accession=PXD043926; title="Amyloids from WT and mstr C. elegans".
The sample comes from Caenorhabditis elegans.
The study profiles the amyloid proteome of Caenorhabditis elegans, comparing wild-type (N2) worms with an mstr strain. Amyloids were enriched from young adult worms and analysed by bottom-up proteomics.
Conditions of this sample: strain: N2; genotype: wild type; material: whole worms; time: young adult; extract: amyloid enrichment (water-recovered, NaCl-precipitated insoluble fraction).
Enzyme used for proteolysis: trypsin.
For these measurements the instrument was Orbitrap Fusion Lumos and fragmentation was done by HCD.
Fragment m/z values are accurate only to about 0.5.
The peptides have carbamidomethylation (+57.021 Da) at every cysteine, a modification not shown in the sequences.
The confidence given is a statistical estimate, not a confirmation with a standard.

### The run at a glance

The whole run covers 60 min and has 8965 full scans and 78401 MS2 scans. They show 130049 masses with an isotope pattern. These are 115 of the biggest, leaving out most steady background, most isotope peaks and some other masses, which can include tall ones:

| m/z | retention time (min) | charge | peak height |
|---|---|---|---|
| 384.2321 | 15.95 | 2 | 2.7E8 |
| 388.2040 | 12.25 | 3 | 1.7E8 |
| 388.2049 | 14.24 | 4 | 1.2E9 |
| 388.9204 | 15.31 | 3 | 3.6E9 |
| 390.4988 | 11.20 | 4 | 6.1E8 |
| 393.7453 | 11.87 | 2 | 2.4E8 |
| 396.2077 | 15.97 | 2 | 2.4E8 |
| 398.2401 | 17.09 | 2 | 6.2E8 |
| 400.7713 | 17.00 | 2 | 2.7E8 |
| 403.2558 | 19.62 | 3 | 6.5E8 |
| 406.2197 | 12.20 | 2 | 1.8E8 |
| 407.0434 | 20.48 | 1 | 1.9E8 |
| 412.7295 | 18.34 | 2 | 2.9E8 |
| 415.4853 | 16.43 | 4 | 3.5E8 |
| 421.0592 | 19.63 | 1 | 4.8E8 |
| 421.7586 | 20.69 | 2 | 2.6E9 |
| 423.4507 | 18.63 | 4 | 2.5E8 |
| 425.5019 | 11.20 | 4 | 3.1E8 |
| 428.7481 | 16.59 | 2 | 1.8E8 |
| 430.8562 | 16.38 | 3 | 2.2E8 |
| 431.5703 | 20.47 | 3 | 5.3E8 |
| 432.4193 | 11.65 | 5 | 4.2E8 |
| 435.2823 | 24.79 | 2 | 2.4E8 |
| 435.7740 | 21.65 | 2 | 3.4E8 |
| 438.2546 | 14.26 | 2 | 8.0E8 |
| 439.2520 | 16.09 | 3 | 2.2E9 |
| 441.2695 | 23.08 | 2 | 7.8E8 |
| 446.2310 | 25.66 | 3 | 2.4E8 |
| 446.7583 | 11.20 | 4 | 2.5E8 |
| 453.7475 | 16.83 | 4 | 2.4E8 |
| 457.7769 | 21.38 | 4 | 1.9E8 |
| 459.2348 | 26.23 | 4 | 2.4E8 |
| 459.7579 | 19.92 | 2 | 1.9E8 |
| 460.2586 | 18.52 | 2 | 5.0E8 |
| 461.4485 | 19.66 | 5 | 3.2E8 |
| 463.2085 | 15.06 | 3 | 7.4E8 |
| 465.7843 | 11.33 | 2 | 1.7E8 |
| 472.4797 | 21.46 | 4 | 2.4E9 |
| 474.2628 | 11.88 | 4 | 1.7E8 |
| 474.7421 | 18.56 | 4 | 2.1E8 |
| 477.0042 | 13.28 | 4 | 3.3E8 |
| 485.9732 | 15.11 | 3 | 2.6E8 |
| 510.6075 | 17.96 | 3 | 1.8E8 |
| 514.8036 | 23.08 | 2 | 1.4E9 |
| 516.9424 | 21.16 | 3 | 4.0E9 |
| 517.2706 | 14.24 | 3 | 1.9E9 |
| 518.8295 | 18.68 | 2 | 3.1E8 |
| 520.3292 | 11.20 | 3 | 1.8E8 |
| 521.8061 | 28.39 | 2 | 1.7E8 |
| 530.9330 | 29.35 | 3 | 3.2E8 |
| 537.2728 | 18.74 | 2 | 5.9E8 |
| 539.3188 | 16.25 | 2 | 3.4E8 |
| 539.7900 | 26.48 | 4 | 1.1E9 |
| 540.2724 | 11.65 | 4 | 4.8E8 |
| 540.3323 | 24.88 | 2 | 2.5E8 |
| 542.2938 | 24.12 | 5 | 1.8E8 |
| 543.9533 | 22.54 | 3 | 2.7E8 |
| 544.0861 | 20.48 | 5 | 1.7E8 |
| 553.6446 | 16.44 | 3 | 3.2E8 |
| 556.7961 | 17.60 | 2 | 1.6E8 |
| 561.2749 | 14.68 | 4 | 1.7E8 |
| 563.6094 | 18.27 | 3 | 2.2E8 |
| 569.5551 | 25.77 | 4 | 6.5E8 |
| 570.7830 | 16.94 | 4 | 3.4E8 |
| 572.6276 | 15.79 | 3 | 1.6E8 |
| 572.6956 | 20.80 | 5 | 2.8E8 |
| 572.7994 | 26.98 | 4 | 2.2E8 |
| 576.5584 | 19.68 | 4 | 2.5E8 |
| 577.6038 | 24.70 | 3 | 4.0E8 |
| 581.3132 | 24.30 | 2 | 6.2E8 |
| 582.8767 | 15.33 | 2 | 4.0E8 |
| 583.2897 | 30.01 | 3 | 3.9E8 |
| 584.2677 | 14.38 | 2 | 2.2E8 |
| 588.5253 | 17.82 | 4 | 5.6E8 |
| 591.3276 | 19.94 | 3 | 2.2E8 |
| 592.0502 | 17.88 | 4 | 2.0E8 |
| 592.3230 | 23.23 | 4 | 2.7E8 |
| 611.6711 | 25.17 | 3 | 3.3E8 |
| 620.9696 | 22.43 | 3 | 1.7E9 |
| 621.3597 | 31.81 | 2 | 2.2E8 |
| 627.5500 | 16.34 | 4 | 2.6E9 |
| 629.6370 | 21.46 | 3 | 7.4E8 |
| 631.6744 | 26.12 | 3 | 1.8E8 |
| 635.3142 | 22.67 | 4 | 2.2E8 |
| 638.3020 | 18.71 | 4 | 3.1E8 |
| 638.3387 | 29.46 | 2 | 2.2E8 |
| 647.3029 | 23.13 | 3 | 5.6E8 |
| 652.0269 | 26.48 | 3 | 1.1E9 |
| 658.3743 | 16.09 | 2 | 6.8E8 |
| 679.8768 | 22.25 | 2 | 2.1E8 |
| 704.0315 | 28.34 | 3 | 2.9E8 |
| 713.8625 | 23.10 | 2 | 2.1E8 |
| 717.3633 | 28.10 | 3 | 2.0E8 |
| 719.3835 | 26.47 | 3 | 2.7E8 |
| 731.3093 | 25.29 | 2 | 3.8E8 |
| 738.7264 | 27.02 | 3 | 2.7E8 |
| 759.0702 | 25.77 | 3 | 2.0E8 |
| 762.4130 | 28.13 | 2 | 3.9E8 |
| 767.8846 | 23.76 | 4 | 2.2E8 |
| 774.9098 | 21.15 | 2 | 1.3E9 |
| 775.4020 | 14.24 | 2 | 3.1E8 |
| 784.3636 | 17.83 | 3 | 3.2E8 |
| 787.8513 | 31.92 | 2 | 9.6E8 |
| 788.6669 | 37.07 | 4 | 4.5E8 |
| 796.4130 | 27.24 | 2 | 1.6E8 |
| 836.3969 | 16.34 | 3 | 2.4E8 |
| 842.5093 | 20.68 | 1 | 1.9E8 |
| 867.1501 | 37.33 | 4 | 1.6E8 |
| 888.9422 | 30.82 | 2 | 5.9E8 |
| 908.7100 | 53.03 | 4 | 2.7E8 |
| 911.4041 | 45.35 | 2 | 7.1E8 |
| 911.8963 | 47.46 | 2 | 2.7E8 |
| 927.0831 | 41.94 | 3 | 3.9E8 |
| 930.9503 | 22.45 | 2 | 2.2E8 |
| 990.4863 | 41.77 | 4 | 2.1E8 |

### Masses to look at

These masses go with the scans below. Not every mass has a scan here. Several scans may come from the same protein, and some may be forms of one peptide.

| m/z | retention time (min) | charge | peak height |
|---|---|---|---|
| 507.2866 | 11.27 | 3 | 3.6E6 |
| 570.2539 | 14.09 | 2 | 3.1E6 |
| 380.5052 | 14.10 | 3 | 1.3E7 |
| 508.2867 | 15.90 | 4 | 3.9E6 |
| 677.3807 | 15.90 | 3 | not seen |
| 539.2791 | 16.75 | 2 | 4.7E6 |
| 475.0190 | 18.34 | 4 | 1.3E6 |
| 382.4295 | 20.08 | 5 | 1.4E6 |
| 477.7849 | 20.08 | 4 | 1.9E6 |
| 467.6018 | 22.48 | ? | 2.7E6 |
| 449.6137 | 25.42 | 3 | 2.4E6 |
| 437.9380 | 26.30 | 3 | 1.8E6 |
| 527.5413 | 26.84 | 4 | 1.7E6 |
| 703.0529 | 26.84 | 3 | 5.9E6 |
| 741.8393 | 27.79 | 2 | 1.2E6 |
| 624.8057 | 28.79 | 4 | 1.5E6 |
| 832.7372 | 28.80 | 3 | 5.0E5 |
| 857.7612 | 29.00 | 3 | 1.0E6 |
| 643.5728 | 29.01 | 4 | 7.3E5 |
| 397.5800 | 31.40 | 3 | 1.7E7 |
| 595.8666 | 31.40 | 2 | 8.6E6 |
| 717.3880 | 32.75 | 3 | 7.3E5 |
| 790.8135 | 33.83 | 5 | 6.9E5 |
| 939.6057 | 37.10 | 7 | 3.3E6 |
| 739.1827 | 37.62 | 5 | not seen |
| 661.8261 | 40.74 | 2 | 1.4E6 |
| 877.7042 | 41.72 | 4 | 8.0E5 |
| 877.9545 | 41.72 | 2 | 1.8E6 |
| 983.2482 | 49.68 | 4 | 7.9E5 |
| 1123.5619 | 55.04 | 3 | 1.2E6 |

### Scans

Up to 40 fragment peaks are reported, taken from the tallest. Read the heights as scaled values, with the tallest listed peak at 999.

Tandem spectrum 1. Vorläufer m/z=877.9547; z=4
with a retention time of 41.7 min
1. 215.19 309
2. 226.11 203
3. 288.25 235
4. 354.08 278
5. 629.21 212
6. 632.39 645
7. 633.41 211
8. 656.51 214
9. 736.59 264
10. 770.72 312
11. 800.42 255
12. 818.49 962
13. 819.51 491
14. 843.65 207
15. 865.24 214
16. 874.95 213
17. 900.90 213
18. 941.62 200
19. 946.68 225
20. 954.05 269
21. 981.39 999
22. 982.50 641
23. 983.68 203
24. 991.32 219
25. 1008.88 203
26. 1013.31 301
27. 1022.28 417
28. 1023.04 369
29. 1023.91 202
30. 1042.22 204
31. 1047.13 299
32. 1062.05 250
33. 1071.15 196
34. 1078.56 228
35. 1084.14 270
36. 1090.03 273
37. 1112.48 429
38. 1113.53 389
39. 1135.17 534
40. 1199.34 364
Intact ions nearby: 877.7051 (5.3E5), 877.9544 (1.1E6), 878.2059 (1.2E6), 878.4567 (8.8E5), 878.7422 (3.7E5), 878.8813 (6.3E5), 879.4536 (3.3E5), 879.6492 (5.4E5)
Assignment: EIQSEQGFKNLITLKLEAPQQMYWNTELR as its M+1 isotope
Estimated probability: 85%
Lower-ranked matches: anything else, 15%
Annotation: 215.19 (a2); 288.25 (y2); 354.08 (b3-NH3); 632.39 (y5); 633.41 (y5 iso1); 800.42 (y6-H2O); 818.49 (y6); 819.51 (y6 iso1); 954.05 (y15 2+); 981.39 (y7); 982.50 (y7 iso1); 1013.31 (b18-H2O 2+); 1022.28 (b18 2+); 1062.05 (b19-NH3 2+ or b19-H2O 2+); 1112.48 (y8)

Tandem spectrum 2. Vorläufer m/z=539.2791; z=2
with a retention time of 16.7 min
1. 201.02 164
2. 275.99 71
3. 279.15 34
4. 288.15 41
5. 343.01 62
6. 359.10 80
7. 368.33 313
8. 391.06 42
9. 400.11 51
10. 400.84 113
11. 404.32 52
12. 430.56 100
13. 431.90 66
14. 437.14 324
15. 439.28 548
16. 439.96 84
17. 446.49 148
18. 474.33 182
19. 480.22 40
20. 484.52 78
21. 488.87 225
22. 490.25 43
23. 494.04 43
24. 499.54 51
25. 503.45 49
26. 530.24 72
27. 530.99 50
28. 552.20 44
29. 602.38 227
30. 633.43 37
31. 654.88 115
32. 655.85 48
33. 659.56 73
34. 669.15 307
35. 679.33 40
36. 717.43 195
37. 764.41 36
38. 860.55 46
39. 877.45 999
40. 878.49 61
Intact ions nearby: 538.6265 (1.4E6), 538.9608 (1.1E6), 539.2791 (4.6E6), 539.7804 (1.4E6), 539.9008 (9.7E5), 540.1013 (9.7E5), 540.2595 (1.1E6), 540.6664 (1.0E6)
Assignment: TVCDKWIR
Estimated probability: 99%
Lower-ranked matches: n/a
Annotation: 201.02 (b2); 288.15 (y2); 359.10 (y5 2+); 439.28 (y6 2+); 474.33 (y3); 488.87 (y7 2+); 602.38 (y4); 717.43 (y5); 877.45 (y6); 878.49 (y6 iso1)

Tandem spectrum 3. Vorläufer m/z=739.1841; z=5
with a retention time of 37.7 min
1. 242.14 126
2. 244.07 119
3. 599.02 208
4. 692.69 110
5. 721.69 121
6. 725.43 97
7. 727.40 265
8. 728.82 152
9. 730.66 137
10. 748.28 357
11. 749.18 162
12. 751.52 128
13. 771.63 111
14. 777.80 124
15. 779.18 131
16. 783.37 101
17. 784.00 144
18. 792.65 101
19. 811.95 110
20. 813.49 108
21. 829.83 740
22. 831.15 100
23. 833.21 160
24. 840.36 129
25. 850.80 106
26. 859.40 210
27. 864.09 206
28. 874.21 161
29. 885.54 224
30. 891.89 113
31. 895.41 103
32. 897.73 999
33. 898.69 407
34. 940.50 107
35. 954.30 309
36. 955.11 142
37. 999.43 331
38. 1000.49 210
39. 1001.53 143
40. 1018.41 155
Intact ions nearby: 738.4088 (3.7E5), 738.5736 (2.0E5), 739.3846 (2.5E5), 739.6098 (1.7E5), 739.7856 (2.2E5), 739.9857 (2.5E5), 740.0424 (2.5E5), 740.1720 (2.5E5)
Assignment: LQAVDDRYIHLQLIDIQYSASHIPQSEQWPK
Estimated probability: 90%
Lower-ranked matches: n/a
Annotation: 242.14 (b2); 244.07 (y2); 748.28 (y13 2+); 783.37 (b13 2+); 829.83 (y14 2+); 897.73 (b15 2+); 954.30 (b16 2+); 999.43 (y8); 1000.49 (y8 iso1); 1018.41 (b17 2+)

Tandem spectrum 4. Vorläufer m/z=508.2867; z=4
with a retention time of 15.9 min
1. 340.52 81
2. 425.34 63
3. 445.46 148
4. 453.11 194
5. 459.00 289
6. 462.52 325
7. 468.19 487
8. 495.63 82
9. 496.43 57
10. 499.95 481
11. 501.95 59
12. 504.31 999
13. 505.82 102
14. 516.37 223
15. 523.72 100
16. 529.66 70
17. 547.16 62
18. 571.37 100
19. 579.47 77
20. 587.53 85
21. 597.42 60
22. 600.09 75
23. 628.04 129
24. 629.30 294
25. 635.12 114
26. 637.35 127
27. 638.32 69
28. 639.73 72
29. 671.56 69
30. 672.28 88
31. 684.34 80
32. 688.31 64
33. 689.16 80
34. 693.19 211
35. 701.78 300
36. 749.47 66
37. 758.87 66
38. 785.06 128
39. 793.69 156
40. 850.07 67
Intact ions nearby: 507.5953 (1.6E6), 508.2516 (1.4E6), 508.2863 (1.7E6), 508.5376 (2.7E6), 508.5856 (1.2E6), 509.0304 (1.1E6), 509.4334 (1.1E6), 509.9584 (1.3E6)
Assignment: QLREQPHREVQLALNAK
Estimated probability: 99%
Lower-ranked matches: n/a
Annotation: 445.46 (y4 or b7 2+); 468.19 (b11 3+); 505.82 (b12 3+); 516.37 (y5); 571.37 (y10 2+); 629.30 (y6); 635.12 (y16 3+); 637.35 (b10 2+ or b5-H2O); 688.31 (y12 2+); 701.78 (b11 2+); 793.69 (b13 2+); 850.07 (b14 2+)

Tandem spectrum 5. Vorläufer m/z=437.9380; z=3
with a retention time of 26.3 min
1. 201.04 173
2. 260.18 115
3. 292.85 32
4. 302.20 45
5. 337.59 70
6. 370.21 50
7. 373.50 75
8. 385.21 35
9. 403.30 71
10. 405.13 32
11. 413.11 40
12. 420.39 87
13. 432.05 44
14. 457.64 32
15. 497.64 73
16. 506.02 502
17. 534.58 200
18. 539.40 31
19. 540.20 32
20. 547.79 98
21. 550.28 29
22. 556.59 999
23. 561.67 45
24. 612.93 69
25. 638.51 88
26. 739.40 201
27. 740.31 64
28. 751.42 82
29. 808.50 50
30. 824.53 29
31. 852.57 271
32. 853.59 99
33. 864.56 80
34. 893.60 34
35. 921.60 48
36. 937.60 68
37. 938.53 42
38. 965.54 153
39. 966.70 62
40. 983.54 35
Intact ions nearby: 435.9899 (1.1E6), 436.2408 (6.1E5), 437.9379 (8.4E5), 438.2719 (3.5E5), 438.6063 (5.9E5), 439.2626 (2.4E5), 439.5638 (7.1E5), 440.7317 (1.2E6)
Assignment: SITPLRAAELLK
Estimated probability: 99%
Lower-ranked matches: n/a
Annotation: 201.04 (b2); 260.18 (y2); 302.20 (b3); 370.21 (b7 2+); 432.05 (p-H2O 3+); 506.02 (y9 2+); 547.79 (y10-NH3 2+ or y10-H2O 2+); 556.59 (y10 2+); 612.93 (y11 2+); 739.40 (b7); 740.31 (b7 iso1)

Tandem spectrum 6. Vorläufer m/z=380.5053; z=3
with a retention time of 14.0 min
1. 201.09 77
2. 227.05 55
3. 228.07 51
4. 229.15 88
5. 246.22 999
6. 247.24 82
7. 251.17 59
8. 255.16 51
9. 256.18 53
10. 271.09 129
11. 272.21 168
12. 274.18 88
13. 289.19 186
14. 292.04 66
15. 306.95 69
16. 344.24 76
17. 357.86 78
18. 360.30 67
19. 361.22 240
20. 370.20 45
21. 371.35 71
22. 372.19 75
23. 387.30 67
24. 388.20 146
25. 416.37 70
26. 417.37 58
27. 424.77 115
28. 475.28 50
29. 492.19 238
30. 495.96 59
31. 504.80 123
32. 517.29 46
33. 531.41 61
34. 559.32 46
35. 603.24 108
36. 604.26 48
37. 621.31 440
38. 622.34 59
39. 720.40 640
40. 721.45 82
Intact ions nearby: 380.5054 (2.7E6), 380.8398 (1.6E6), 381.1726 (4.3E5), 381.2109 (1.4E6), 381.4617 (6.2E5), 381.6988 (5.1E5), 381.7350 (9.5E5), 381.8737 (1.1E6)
Assignment: MCKVEMDAR
Estimated probability: 99%
Lower-ranked matches: n/a
Annotation: 229.15 (y2-NH3); 246.22 (y2); 274.18 (b2-H2O); 292.04 (b2); 344.24 (y3-NH3); 361.22 (y3); 424.77 (y7 2+); 492.19 (y4); 504.80 (y8 2+); 603.24 (y5-H2O); 621.31 (y5); 622.34 (y5 iso1); 720.40 (y6); 721.45 (y6 iso1)

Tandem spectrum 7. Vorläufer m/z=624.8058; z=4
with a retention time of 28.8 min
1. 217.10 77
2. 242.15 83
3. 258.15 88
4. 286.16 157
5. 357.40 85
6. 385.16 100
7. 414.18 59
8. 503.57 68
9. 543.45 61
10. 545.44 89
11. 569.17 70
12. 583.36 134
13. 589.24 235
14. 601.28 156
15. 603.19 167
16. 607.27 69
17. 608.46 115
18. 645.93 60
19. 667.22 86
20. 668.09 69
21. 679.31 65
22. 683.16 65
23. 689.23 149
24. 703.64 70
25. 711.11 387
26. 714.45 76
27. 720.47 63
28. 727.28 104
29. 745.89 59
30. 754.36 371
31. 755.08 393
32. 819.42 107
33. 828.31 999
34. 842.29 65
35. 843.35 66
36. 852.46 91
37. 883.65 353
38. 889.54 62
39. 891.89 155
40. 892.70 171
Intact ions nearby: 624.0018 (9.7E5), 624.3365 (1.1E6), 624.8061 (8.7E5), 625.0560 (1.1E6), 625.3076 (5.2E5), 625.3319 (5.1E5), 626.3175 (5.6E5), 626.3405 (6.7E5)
Assignment: N[Deamidated]GLVSEIQFSSEDAEWSKNAKR
Estimated probability: 95%
Lower-ranked matches: n/a
Annotation: 258.15 (a3); 286.16 (b3); 385.16 (b4); 503.57 (y13 3+); 545.44 (y9 2+); 583.36 (b6-H2O); 601.28 (b6); 667.22 (y11 2+); 711.11 (y12 2+); 714.45 (b7); 754.36 (y13 2+); 828.31 (y14 2+); 842.29 (b8); 889.54 (y7); 891.89 (y15 2+)

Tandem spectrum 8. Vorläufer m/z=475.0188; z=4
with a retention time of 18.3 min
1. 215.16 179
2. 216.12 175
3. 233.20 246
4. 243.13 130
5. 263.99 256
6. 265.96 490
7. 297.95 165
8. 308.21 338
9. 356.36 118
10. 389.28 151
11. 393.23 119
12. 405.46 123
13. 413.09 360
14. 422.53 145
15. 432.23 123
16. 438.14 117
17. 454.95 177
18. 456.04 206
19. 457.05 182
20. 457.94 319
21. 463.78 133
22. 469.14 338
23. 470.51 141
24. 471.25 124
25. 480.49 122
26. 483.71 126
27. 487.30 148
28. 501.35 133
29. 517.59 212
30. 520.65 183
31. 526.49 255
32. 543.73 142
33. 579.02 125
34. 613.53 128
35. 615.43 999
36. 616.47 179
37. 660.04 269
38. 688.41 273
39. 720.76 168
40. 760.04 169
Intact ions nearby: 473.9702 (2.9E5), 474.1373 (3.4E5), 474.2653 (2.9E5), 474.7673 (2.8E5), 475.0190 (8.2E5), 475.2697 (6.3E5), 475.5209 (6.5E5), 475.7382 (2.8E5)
Assignment: NTLEITHKFVVPENKK
Estimated probability: 90%
Lower-ranked matches: n/a
Annotation: 308.21 (y5 2+); 389.28 (y3); 405.46 (b7 2+); 469.14 (b8 2+); 613.53 (y10 2+); 615.43 (y5); 616.47 (y5 iso1); 720.76 (y12 2+)

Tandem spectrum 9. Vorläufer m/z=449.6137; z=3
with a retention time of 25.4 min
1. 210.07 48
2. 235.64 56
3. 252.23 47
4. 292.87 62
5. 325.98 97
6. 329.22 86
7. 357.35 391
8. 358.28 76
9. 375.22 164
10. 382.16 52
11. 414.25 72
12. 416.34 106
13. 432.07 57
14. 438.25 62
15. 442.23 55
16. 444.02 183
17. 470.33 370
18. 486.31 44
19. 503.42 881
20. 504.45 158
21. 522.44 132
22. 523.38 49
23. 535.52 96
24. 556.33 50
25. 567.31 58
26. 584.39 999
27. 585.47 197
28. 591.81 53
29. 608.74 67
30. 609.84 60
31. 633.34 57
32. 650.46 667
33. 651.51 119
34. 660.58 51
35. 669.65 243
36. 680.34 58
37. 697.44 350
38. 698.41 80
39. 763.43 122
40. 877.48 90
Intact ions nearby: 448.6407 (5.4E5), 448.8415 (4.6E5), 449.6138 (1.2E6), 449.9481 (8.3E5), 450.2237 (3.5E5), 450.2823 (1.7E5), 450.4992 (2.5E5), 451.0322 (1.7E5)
Assignment: RSILNLFSLRK
Estimated probability: 99%
Lower-ranked matches: n/a
Annotation: 235.64 (b4 2+); 252.23 (y4 2+); 292.87 (b5 2+); 325.98 (y5 2+); 329.22 (a3); 357.35 (b3); 358.28 (b3 iso1); 416.34 (y3); 444.02 (p-H2O 3+); 470.33 (b4); 486.31 (y4-NH3); 503.42 (y4); 504.45 (y4 iso1); 584.39 (b5); 585.47 (b5 iso1); 650.46 (y5); 651.51 (y5 iso1); 697.44 (b6); 698.41 (b6 iso1); 763.43 (y6); 877.48 (y7)

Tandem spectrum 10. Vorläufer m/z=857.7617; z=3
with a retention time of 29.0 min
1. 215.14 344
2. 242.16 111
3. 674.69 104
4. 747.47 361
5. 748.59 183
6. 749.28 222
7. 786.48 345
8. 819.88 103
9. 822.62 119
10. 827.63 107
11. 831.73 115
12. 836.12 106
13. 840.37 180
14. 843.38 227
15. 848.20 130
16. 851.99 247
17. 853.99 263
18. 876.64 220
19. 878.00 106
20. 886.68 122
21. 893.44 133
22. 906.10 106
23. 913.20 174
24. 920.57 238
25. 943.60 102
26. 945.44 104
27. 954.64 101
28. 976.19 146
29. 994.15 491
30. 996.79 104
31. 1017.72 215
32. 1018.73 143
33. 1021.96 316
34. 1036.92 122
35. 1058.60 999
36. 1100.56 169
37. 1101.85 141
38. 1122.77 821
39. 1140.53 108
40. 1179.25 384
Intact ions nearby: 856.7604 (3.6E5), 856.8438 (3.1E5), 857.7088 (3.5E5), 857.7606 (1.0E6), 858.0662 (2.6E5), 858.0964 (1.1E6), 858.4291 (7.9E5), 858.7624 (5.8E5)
Assignment: TLIKEFSNRVCFSIEPVSECR
Estimated probability: 99%
Lower-ranked matches: n/a
Annotation: 215.14 (b2); 674.69 (b17 3+ or b11 2+); 747.47 (y6); 786.48 (y19 3+); 819.88 (y13 2+); 851.99 (p-H2O 3+); 876.64 (y7); 913.20 (b15 2+); 920.57 (y15 2+); 994.15 (y16 2+); 1058.60 (y17 2+); 1122.77 (y18 2+); 1179.25 (y19 2+)

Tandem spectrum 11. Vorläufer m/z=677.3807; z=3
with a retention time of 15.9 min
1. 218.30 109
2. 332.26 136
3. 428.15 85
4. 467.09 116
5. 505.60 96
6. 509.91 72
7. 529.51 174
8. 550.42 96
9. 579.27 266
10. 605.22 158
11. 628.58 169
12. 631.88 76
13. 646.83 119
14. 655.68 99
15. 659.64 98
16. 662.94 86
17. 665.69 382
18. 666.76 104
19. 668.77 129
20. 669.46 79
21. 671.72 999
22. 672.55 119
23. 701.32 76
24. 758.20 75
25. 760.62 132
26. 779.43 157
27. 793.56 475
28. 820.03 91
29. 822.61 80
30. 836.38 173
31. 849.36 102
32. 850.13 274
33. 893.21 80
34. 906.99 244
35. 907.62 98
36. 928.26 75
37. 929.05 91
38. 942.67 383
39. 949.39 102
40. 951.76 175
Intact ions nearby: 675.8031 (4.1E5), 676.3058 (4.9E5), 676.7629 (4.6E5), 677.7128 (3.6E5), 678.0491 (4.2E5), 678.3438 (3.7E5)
The same neutral mass as scan 4, in a different charge state and at about the same time. Recurring here: scan 4's b11 2+, b13 2+ and b14 2+.
Assignment: QLREQPHREVQLALNAK
Estimated probability: 99%
Lower-ranked matches: n/a
Annotation: 218.30 (y2); 332.26 (y3); 529.51 (b13 3+); 605.22 (b15 3+); 628.58 (b10-H2O 2+); 671.72 (p-H2O 3+); 701.32 (b11 2+); 758.20 (b12 2+); 793.56 (b13 2+); 850.13 (b14 2+); 906.99 (b15 2+); 942.67 (b16 2+); 951.76 (y16 2+)

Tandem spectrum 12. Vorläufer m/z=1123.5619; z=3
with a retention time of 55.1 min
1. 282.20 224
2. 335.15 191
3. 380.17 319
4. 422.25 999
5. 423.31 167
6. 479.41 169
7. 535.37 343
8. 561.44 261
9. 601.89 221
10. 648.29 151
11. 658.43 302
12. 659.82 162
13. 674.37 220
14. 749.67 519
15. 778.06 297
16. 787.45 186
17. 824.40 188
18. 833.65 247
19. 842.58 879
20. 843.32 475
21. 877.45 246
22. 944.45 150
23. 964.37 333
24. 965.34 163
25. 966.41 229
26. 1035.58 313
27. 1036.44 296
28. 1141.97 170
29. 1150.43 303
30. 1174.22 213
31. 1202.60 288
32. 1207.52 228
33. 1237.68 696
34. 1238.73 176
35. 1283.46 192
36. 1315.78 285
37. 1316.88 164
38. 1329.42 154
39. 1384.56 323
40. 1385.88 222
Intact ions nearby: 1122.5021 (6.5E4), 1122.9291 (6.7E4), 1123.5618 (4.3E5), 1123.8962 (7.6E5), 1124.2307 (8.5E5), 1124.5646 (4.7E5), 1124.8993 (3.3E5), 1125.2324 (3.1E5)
Assignment: SEYVYKFDGLLLSGLPTTFSDASQTLISCR
Estimated probability: 99%
Lower-ranked matches: n/a
Annotation: 335.15 (y2); 380.17 (b3); 422.25 (y3); 423.31 (y3 iso1); 479.41 (b4); 535.37 (y4); 601.89 (b10 2+); 648.29 (y5); 658.43 (b11 2+); 749.67 (y6); 833.65 (y15-H2O 2+); 842.58 (y15 2+); 843.32 (b15 2+); 877.45 (y7); 964.37 (y8 or y26 3+); 1035.58 (y9); 1150.43 (y10); 1202.60 (b10); 1237.68 (y11); 1238.73 (y11 iso1); 1315.78 (b11); 1316.88 (b11 iso1); 1384.56 (y12)

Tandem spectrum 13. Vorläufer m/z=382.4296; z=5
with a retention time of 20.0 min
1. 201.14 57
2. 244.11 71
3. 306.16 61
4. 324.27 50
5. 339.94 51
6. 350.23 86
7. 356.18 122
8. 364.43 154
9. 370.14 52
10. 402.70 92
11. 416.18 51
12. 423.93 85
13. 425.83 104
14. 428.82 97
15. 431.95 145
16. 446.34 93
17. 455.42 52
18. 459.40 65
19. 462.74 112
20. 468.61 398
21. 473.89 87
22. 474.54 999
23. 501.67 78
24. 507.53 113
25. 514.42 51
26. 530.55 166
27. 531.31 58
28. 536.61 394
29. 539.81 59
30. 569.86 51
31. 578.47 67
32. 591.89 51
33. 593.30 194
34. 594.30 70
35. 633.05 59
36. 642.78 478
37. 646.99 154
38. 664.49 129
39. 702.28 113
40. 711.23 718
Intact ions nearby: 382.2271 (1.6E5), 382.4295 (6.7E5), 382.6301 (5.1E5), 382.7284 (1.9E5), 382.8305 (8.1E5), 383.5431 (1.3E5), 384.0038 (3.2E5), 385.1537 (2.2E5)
Assignment: TTVSVHTRPVAFIRVPK
Estimated probability: 90%
Lower-ranked matches: n/a
Annotation: 244.11 (y2); 428.82 (y11 3+); 474.54 (y12 3+); 507.53 (y13 3+); 536.61 (y14 3+); 539.81 (b10 2+); 591.89 (y10 2+); 642.78 (y11 2+); 711.23 (y12 2+)

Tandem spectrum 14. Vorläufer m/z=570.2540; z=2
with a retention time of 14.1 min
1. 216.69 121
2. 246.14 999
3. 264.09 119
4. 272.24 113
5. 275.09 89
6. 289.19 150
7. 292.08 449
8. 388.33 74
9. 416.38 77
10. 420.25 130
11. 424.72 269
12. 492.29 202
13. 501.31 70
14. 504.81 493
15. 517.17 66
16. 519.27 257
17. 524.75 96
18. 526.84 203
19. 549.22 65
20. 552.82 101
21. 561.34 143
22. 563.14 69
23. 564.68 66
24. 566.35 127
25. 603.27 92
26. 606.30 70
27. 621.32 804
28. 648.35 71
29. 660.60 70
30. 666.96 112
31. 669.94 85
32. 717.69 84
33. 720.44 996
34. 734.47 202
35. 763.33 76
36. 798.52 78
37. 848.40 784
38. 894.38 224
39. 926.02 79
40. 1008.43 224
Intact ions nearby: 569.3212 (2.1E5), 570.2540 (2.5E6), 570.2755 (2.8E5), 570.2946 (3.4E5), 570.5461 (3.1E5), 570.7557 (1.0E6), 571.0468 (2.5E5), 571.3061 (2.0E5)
Same neutral mass as scan 6, in a different charge state and at about the same time. The peaks in common include scan 6's b2, y2, y4, y5, y6, y7 2+ and y8 2+.
Assignment: MCKVEMDAR
Estimated probability: 99%
Lower-ranked matches: n/a
Annotation: 246.14 (y2); 264.09 (a2); 275.09 (b2-NH3); 292.08 (b2); 420.25 (b3); 424.72 (y7 2+); 492.29 (y4); 501.31 (b4-H2O); 504.81 (y8 2+); 519.27 (b4); 561.34 (p-H2O 2+); 603.27 (y5-H2O); 621.32 (y5); 648.35 (b5); 720.44 (y6); 848.40 (y7); 894.38 (b7); 1008.43 (y8)

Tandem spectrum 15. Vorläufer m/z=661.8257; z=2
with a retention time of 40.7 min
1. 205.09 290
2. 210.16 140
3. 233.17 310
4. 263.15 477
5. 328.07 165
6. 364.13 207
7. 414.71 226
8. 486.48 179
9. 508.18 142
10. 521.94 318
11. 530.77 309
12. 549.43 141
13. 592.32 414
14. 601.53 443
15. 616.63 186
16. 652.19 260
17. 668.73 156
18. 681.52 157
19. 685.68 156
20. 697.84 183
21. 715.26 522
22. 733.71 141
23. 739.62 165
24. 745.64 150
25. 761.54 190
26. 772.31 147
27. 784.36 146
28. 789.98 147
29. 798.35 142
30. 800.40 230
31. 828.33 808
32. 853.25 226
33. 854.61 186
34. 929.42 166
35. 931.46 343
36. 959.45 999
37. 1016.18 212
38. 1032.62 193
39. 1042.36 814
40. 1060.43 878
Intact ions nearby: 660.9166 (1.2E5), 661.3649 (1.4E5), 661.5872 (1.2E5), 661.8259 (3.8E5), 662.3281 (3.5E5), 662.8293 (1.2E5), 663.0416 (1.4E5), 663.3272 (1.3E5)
Assignment: no peptide assigned

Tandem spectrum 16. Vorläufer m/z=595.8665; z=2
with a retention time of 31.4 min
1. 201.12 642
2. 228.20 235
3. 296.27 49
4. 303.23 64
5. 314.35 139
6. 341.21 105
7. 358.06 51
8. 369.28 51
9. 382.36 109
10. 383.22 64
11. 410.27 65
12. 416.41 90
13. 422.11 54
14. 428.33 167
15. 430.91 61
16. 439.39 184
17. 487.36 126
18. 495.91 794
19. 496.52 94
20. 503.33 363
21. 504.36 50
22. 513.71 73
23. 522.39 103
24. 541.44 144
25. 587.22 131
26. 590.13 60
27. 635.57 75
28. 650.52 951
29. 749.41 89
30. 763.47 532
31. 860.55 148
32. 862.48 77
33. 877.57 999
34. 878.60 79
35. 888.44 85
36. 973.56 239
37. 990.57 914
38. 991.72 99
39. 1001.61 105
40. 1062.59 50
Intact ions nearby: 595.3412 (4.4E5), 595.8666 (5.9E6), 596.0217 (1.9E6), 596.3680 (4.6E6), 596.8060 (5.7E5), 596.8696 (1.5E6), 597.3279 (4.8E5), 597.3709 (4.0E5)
Relative to scan 9, this peptide measures about 156.10 Da lighter. Recurring here: scan 9's y3, y4, y5, y6 and y7. Shifted by that mass: scan 9's b3 to 201.12 (b2 here), b4 to 314.35 (b3 here), b5 to 428.33 (b4 here), b6 to 541.44 (b5 here).
Assignment: SILNLFSLRK
Estimated probability: 99%
Lower-ranked matches: n/a
Annotation: 201.12 (b2); 296.27 (b3-H2O); 303.23 (y2); 314.35 (b3); 382.36 (y6 2+); 410.27 (b4-H2O); 416.41 (y3); 428.33 (b4); 439.39 (y7 2+); 495.91 (y8 2+); 503.33 (y4); 504.36 (y4 iso1); 541.44 (b5); 587.22 (p-H2O 2+); 650.52 (y5); 763.47 (y6); 860.55 (y7-NH3 or a8); 877.57 (y7); 878.60 (y7 iso1); 888.44 (b8); 973.56 (y8-NH3); 990.57 (y8); 991.72 (y8 iso1)

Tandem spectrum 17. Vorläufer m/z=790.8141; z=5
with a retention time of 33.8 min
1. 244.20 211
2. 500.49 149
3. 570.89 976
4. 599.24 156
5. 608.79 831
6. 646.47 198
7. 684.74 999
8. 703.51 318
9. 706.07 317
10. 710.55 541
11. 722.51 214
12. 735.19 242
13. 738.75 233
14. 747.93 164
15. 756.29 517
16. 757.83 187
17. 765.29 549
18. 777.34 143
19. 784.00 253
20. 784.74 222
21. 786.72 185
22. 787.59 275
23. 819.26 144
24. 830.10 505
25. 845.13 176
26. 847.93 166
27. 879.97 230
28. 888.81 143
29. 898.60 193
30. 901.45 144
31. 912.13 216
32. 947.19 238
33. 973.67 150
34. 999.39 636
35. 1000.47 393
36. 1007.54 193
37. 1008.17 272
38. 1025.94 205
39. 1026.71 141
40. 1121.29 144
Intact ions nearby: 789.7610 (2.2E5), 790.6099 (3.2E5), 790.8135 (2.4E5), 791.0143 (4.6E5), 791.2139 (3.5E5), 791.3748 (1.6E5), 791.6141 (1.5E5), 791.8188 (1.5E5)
Assignment: TRLQAVDDRYIHLQLIDIQYSASHIPQSEQWPK as its M+1 isotope
Estimated probability: 90%
Lower-ranked matches: n/a
Annotation: 244.20 (y2); 500.49 (y8 2+); 684.74 (b17 3+); 735.19 (b12 2+); 819.26 (b20 3+); 912.13 (b15 2+); 999.39 (y8); 1000.47 (y8 iso1); 1007.54 (y17 2+); 1025.94 (b17 2+)

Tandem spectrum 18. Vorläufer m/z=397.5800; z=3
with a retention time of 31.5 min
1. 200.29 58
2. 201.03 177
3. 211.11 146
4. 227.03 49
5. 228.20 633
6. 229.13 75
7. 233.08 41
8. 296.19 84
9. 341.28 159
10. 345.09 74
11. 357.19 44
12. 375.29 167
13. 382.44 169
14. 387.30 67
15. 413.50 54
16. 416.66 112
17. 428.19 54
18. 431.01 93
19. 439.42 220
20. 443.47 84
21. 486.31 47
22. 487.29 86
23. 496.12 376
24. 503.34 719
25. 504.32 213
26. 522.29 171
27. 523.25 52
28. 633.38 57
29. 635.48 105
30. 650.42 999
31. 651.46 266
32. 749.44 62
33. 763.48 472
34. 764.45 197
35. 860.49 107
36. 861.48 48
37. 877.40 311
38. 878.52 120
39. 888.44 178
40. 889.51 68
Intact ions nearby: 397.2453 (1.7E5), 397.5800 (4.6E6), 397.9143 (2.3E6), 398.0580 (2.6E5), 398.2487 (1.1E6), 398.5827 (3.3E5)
Same neutral mass as scan 16, at another charge and at about the same time. Recurring here: that scan's b8, y4, y5, y6, y6 2+, y7, y7 2+ and y8 2+.
Assignment: SILNLFSLRK
Estimated probability: 99%
Lower-ranked matches: n/a
Annotation: 201.03 (b2); 296.19 (b3-H2O); 382.44 (y6 2+); 428.19 (b4); 439.42 (y7 2+); 486.31 (y4-NH3); 496.12 (y8 2+); 503.34 (y4); 504.32 (y4 iso1); 633.38 (y5-NH3); 650.42 (y5); 651.46 (y5 iso1); 763.48 (y6); 764.45 (y6 iso1); 860.49 (y7-NH3 or a8); 877.40 (y7); 878.52 (y7 iso1); 888.44 (b8); 889.51 (b8 iso1)

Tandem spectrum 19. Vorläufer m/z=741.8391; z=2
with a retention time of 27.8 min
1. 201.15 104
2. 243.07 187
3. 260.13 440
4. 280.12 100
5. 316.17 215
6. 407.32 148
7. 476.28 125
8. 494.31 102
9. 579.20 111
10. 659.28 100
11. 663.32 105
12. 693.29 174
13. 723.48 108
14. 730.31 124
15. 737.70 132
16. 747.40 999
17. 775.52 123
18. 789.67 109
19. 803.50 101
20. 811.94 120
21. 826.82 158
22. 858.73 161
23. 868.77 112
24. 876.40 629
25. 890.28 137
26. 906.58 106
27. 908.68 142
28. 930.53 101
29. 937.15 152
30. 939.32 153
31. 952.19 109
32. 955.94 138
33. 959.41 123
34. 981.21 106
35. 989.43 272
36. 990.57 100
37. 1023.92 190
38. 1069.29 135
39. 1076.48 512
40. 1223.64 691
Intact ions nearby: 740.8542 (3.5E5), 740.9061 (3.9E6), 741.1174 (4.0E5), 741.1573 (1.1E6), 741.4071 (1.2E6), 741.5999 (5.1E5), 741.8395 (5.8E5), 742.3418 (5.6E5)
Assignment: VCFSIEPVSECR
Estimated probability: 90%
Lower-ranked matches: n/a
Annotation: 243.07 (b2-NH3); 260.13 (b2); 407.32 (b3); 476.28 (b4-H2O); 494.31 (b4); 730.31 (y6-NH3); 747.40 (y6); 876.40 (y7); 989.43 (y8); 990.57 (y8 iso1); 1076.48 (y9); 1223.64 (y10)

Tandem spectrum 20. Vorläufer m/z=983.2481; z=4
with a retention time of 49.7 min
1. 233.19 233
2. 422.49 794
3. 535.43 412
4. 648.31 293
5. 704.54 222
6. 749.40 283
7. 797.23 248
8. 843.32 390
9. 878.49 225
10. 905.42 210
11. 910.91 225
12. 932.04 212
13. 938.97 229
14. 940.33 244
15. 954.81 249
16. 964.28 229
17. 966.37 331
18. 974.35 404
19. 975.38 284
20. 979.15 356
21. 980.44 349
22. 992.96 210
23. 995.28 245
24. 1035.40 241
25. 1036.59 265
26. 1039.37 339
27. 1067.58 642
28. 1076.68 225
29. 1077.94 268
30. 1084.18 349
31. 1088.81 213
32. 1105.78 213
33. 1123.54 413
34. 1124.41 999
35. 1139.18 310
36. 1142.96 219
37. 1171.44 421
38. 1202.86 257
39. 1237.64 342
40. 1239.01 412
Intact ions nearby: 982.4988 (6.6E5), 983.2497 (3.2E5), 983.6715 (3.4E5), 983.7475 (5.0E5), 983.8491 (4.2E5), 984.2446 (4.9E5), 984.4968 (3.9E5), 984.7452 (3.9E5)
Assignment: TFSPKSEYVYKFDGLLLSGLPTTFSDASQTLISCR as its M+1 isotope
Estimated probability: 90%
Lower-ranked matches: n/a
Annotation: 422.49 (y3); 535.43 (y4); 648.31 (y5 or b6); 749.40 (y6); 797.23 (b13 2+); 938.97 (b16 2+); 940.33 (b8); 964.28 (y8 or y26 3+); 995.28 (b17 2+); 1035.40 (y9); 1039.37 (b9); 1084.18 (y20 2+); 1123.54 (b20 2+); 1237.64 (y11)

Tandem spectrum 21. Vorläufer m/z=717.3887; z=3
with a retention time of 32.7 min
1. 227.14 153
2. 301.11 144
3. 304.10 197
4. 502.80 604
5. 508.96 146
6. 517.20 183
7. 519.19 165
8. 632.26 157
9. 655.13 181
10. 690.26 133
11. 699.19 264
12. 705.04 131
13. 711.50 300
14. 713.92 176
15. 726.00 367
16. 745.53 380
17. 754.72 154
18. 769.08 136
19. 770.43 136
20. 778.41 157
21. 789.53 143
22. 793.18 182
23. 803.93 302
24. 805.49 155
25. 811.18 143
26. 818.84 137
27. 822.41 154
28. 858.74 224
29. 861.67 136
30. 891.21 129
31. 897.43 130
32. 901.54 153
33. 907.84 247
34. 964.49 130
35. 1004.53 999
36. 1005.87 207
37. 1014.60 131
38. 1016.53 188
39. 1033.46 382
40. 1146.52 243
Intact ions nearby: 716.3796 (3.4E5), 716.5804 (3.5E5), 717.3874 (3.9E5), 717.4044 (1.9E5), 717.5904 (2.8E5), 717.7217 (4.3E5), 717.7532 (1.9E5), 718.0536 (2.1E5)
Assignment: NIEREYK[Carbamyl]GIPEYELLIK
Estimated probability: 40%
Lower-ranked matches: anything else, 60%
Annotation: 502.80 (y8 2+); 517.20 (b8 2+); 711.50 (p-H2O 3+); 778.41 (y6); 805.49 (b6); 897.43 (y14 2+); 1004.53 (y8); 1033.46 (b8); 1146.52 (b9)

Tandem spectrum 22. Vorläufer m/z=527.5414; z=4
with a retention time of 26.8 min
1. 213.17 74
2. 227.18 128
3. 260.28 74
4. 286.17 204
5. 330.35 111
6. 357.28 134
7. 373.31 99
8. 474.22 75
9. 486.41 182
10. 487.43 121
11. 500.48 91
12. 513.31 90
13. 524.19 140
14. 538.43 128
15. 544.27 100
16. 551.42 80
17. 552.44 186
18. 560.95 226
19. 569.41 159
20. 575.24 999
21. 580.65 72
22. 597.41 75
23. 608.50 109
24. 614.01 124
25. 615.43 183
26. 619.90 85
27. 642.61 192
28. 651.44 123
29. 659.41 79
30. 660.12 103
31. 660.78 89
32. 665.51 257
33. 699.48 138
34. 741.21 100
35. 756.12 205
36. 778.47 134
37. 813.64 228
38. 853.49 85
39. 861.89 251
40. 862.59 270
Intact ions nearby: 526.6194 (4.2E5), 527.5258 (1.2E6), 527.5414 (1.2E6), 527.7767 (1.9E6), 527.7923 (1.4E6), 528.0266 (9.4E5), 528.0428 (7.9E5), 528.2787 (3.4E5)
Assignment: NIEREYKGIPEYELLIK
Estimated probability: 99%
Lower-ranked matches: n/a
Annotation: 260.28 (y2); 357.28 (b3); 373.31 (y3); 486.41 (y4); 513.31 (b4); 552.44 (b9 2+); 597.41 (y5-H2O); 615.43 (y5); 665.51 (b11 2+); 778.47 (y6)

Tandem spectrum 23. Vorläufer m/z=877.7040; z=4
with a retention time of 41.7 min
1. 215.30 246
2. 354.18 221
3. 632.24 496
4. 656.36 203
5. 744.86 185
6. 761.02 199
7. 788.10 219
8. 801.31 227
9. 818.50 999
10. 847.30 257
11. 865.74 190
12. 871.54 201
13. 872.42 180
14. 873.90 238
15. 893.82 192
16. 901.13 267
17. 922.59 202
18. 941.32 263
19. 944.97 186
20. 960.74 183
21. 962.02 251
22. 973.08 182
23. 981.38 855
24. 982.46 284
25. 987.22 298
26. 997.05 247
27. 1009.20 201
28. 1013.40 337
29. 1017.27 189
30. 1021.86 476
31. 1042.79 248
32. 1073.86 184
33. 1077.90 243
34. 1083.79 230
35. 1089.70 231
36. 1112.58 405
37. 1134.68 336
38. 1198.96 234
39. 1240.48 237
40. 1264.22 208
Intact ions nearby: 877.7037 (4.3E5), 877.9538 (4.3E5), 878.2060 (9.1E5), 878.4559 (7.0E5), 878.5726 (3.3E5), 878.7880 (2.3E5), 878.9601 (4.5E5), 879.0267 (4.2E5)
Assignment: EIQSEQGFKNLITLKLEAPQQMYWNTELR
Estimated probability: 90%
Lower-ranked matches: n/a
Annotation: 354.18 (b3-NH3); 632.24 (y5); 744.86 (b13 2+); 801.31 (b14 2+ or y6-NH3); 818.50 (y6); 865.74 (b15 2+); 944.97 (y15-H2O 2+); 981.38 (y7); 982.46 (y7 iso1); 1013.40 (b18-H2O 2+ or b18-NH3 2+); 1021.86 (b18 2+); 1112.58 (y8); 1134.68 (b20 2+); 1198.96 (b21 2+); 1240.48 (y9); 1264.22 (b22 2+)

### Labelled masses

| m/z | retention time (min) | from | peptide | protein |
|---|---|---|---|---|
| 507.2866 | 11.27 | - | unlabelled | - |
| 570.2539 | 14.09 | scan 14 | MCKVEMDAR | vit-4 (or a close relative) |
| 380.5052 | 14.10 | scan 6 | MCKVEMDAR | vit-4 (or a close relative) |
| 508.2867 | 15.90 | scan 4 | QLREQPHREVQLALNAK | vit-4 (or a close relative) |
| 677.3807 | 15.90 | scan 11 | QLREQPHREVQLALNAK | vit-4 (or a close relative) |
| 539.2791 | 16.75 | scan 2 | TVCDKWIR | vit-4 (or a close relative) |
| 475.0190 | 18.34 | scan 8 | NTLEITHKFVVPENKK | vit-4 (or a close relative) |
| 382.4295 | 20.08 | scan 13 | TTVSVHTRPVAFIRVPK | vit-4 (or a close relative) |
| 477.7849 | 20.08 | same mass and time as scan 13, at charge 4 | TTVSVHTRPVAFIRVPK | vit-4 (or a close relative) |
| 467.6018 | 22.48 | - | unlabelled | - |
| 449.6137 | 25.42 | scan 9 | RSILNLFSLRK | vit-4 (or a close relative) |
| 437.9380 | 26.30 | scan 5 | SITPLRAAELLK | vit-4 (or a close relative) |
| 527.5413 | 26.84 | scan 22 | NIEREYKGIPEYELLIK | vit-4 (or a close relative) |
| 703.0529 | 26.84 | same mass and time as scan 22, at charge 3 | NIEREYKGIPEYELLIK | vit-4 (or a close relative) |
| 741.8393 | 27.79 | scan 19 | VCFSIEPVSECR | vit-4 (or a close relative) |
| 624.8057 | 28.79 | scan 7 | N[Deamidated]GLVSEIQFSSEDAEWSKNAKR | vit-4 (or a close relative) |
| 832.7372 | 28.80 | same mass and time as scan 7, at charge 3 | N[Deamidated]GLVSEIQFSSEDAEWSKNAKR | vit-4 (or a close relative) |
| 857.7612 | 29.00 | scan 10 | TLIKEFSNRVCFSIEPVSECR | vit-4 (or a close relative) |
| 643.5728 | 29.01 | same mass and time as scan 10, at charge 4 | TLIKEFSNRVCFSIEPVSECR | vit-4 (or a close relative) |
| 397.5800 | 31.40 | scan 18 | SILNLFSLRK | vit-4 (or a close relative) |
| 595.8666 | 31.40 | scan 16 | SILNLFSLRK | vit-4 (or a close relative) |
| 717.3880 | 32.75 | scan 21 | NIEREYK[Carbamyl]GIPEYELLIK (only a guess) | vit-4 (or a close relative), if the peptide is right |
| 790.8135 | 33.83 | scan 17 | TRLQAVDDRYIHLQLIDIQYSASHIPQSEQWPK as its M+1 isotope | vit-4 (or a close relative) |
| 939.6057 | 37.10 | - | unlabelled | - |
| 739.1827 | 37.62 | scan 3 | LQAVDDRYIHLQLIDIQYSASHIPQSEQWPK | vit-4 (or a close relative) |
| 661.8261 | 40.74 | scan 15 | unlabelled | - |
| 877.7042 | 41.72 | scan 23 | EIQSEQGFKNLITLKLEAPQQMYWNTELR | vit-4 (or a close relative) |
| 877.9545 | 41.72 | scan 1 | EIQSEQGFKNLITLKLEAPQQMYWNTELR as its M+1 isotope | vit-4 (or a close relative) |
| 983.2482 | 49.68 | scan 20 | TFSPKSEYVYKFDGLLLSGLPTTFSDASQTLISCR as its M+1 isotope | vit-4 (or a close relative) |
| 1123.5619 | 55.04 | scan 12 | SEYVYKFDGLLLSGLPTTFSDASQTLISCR | vit-4 (or a close relative) |

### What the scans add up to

- Scans 1, 2, 3, 4, 5, 6, 7, 8, 9, 10, 11, 12, 13, 14, 16, 17, 18, 19, 20, 22 and 23: 17 peptides of Vitellogenin-4 (vit-4, P18947). These scans cover residues 23-90, 117-148, 412-423, 916-948, 1067-1112, 1142-1158, 1185-1201 and 1523-1543 of its 1603 residues. Each could also come from a close relative. Scan 21 may belong here too.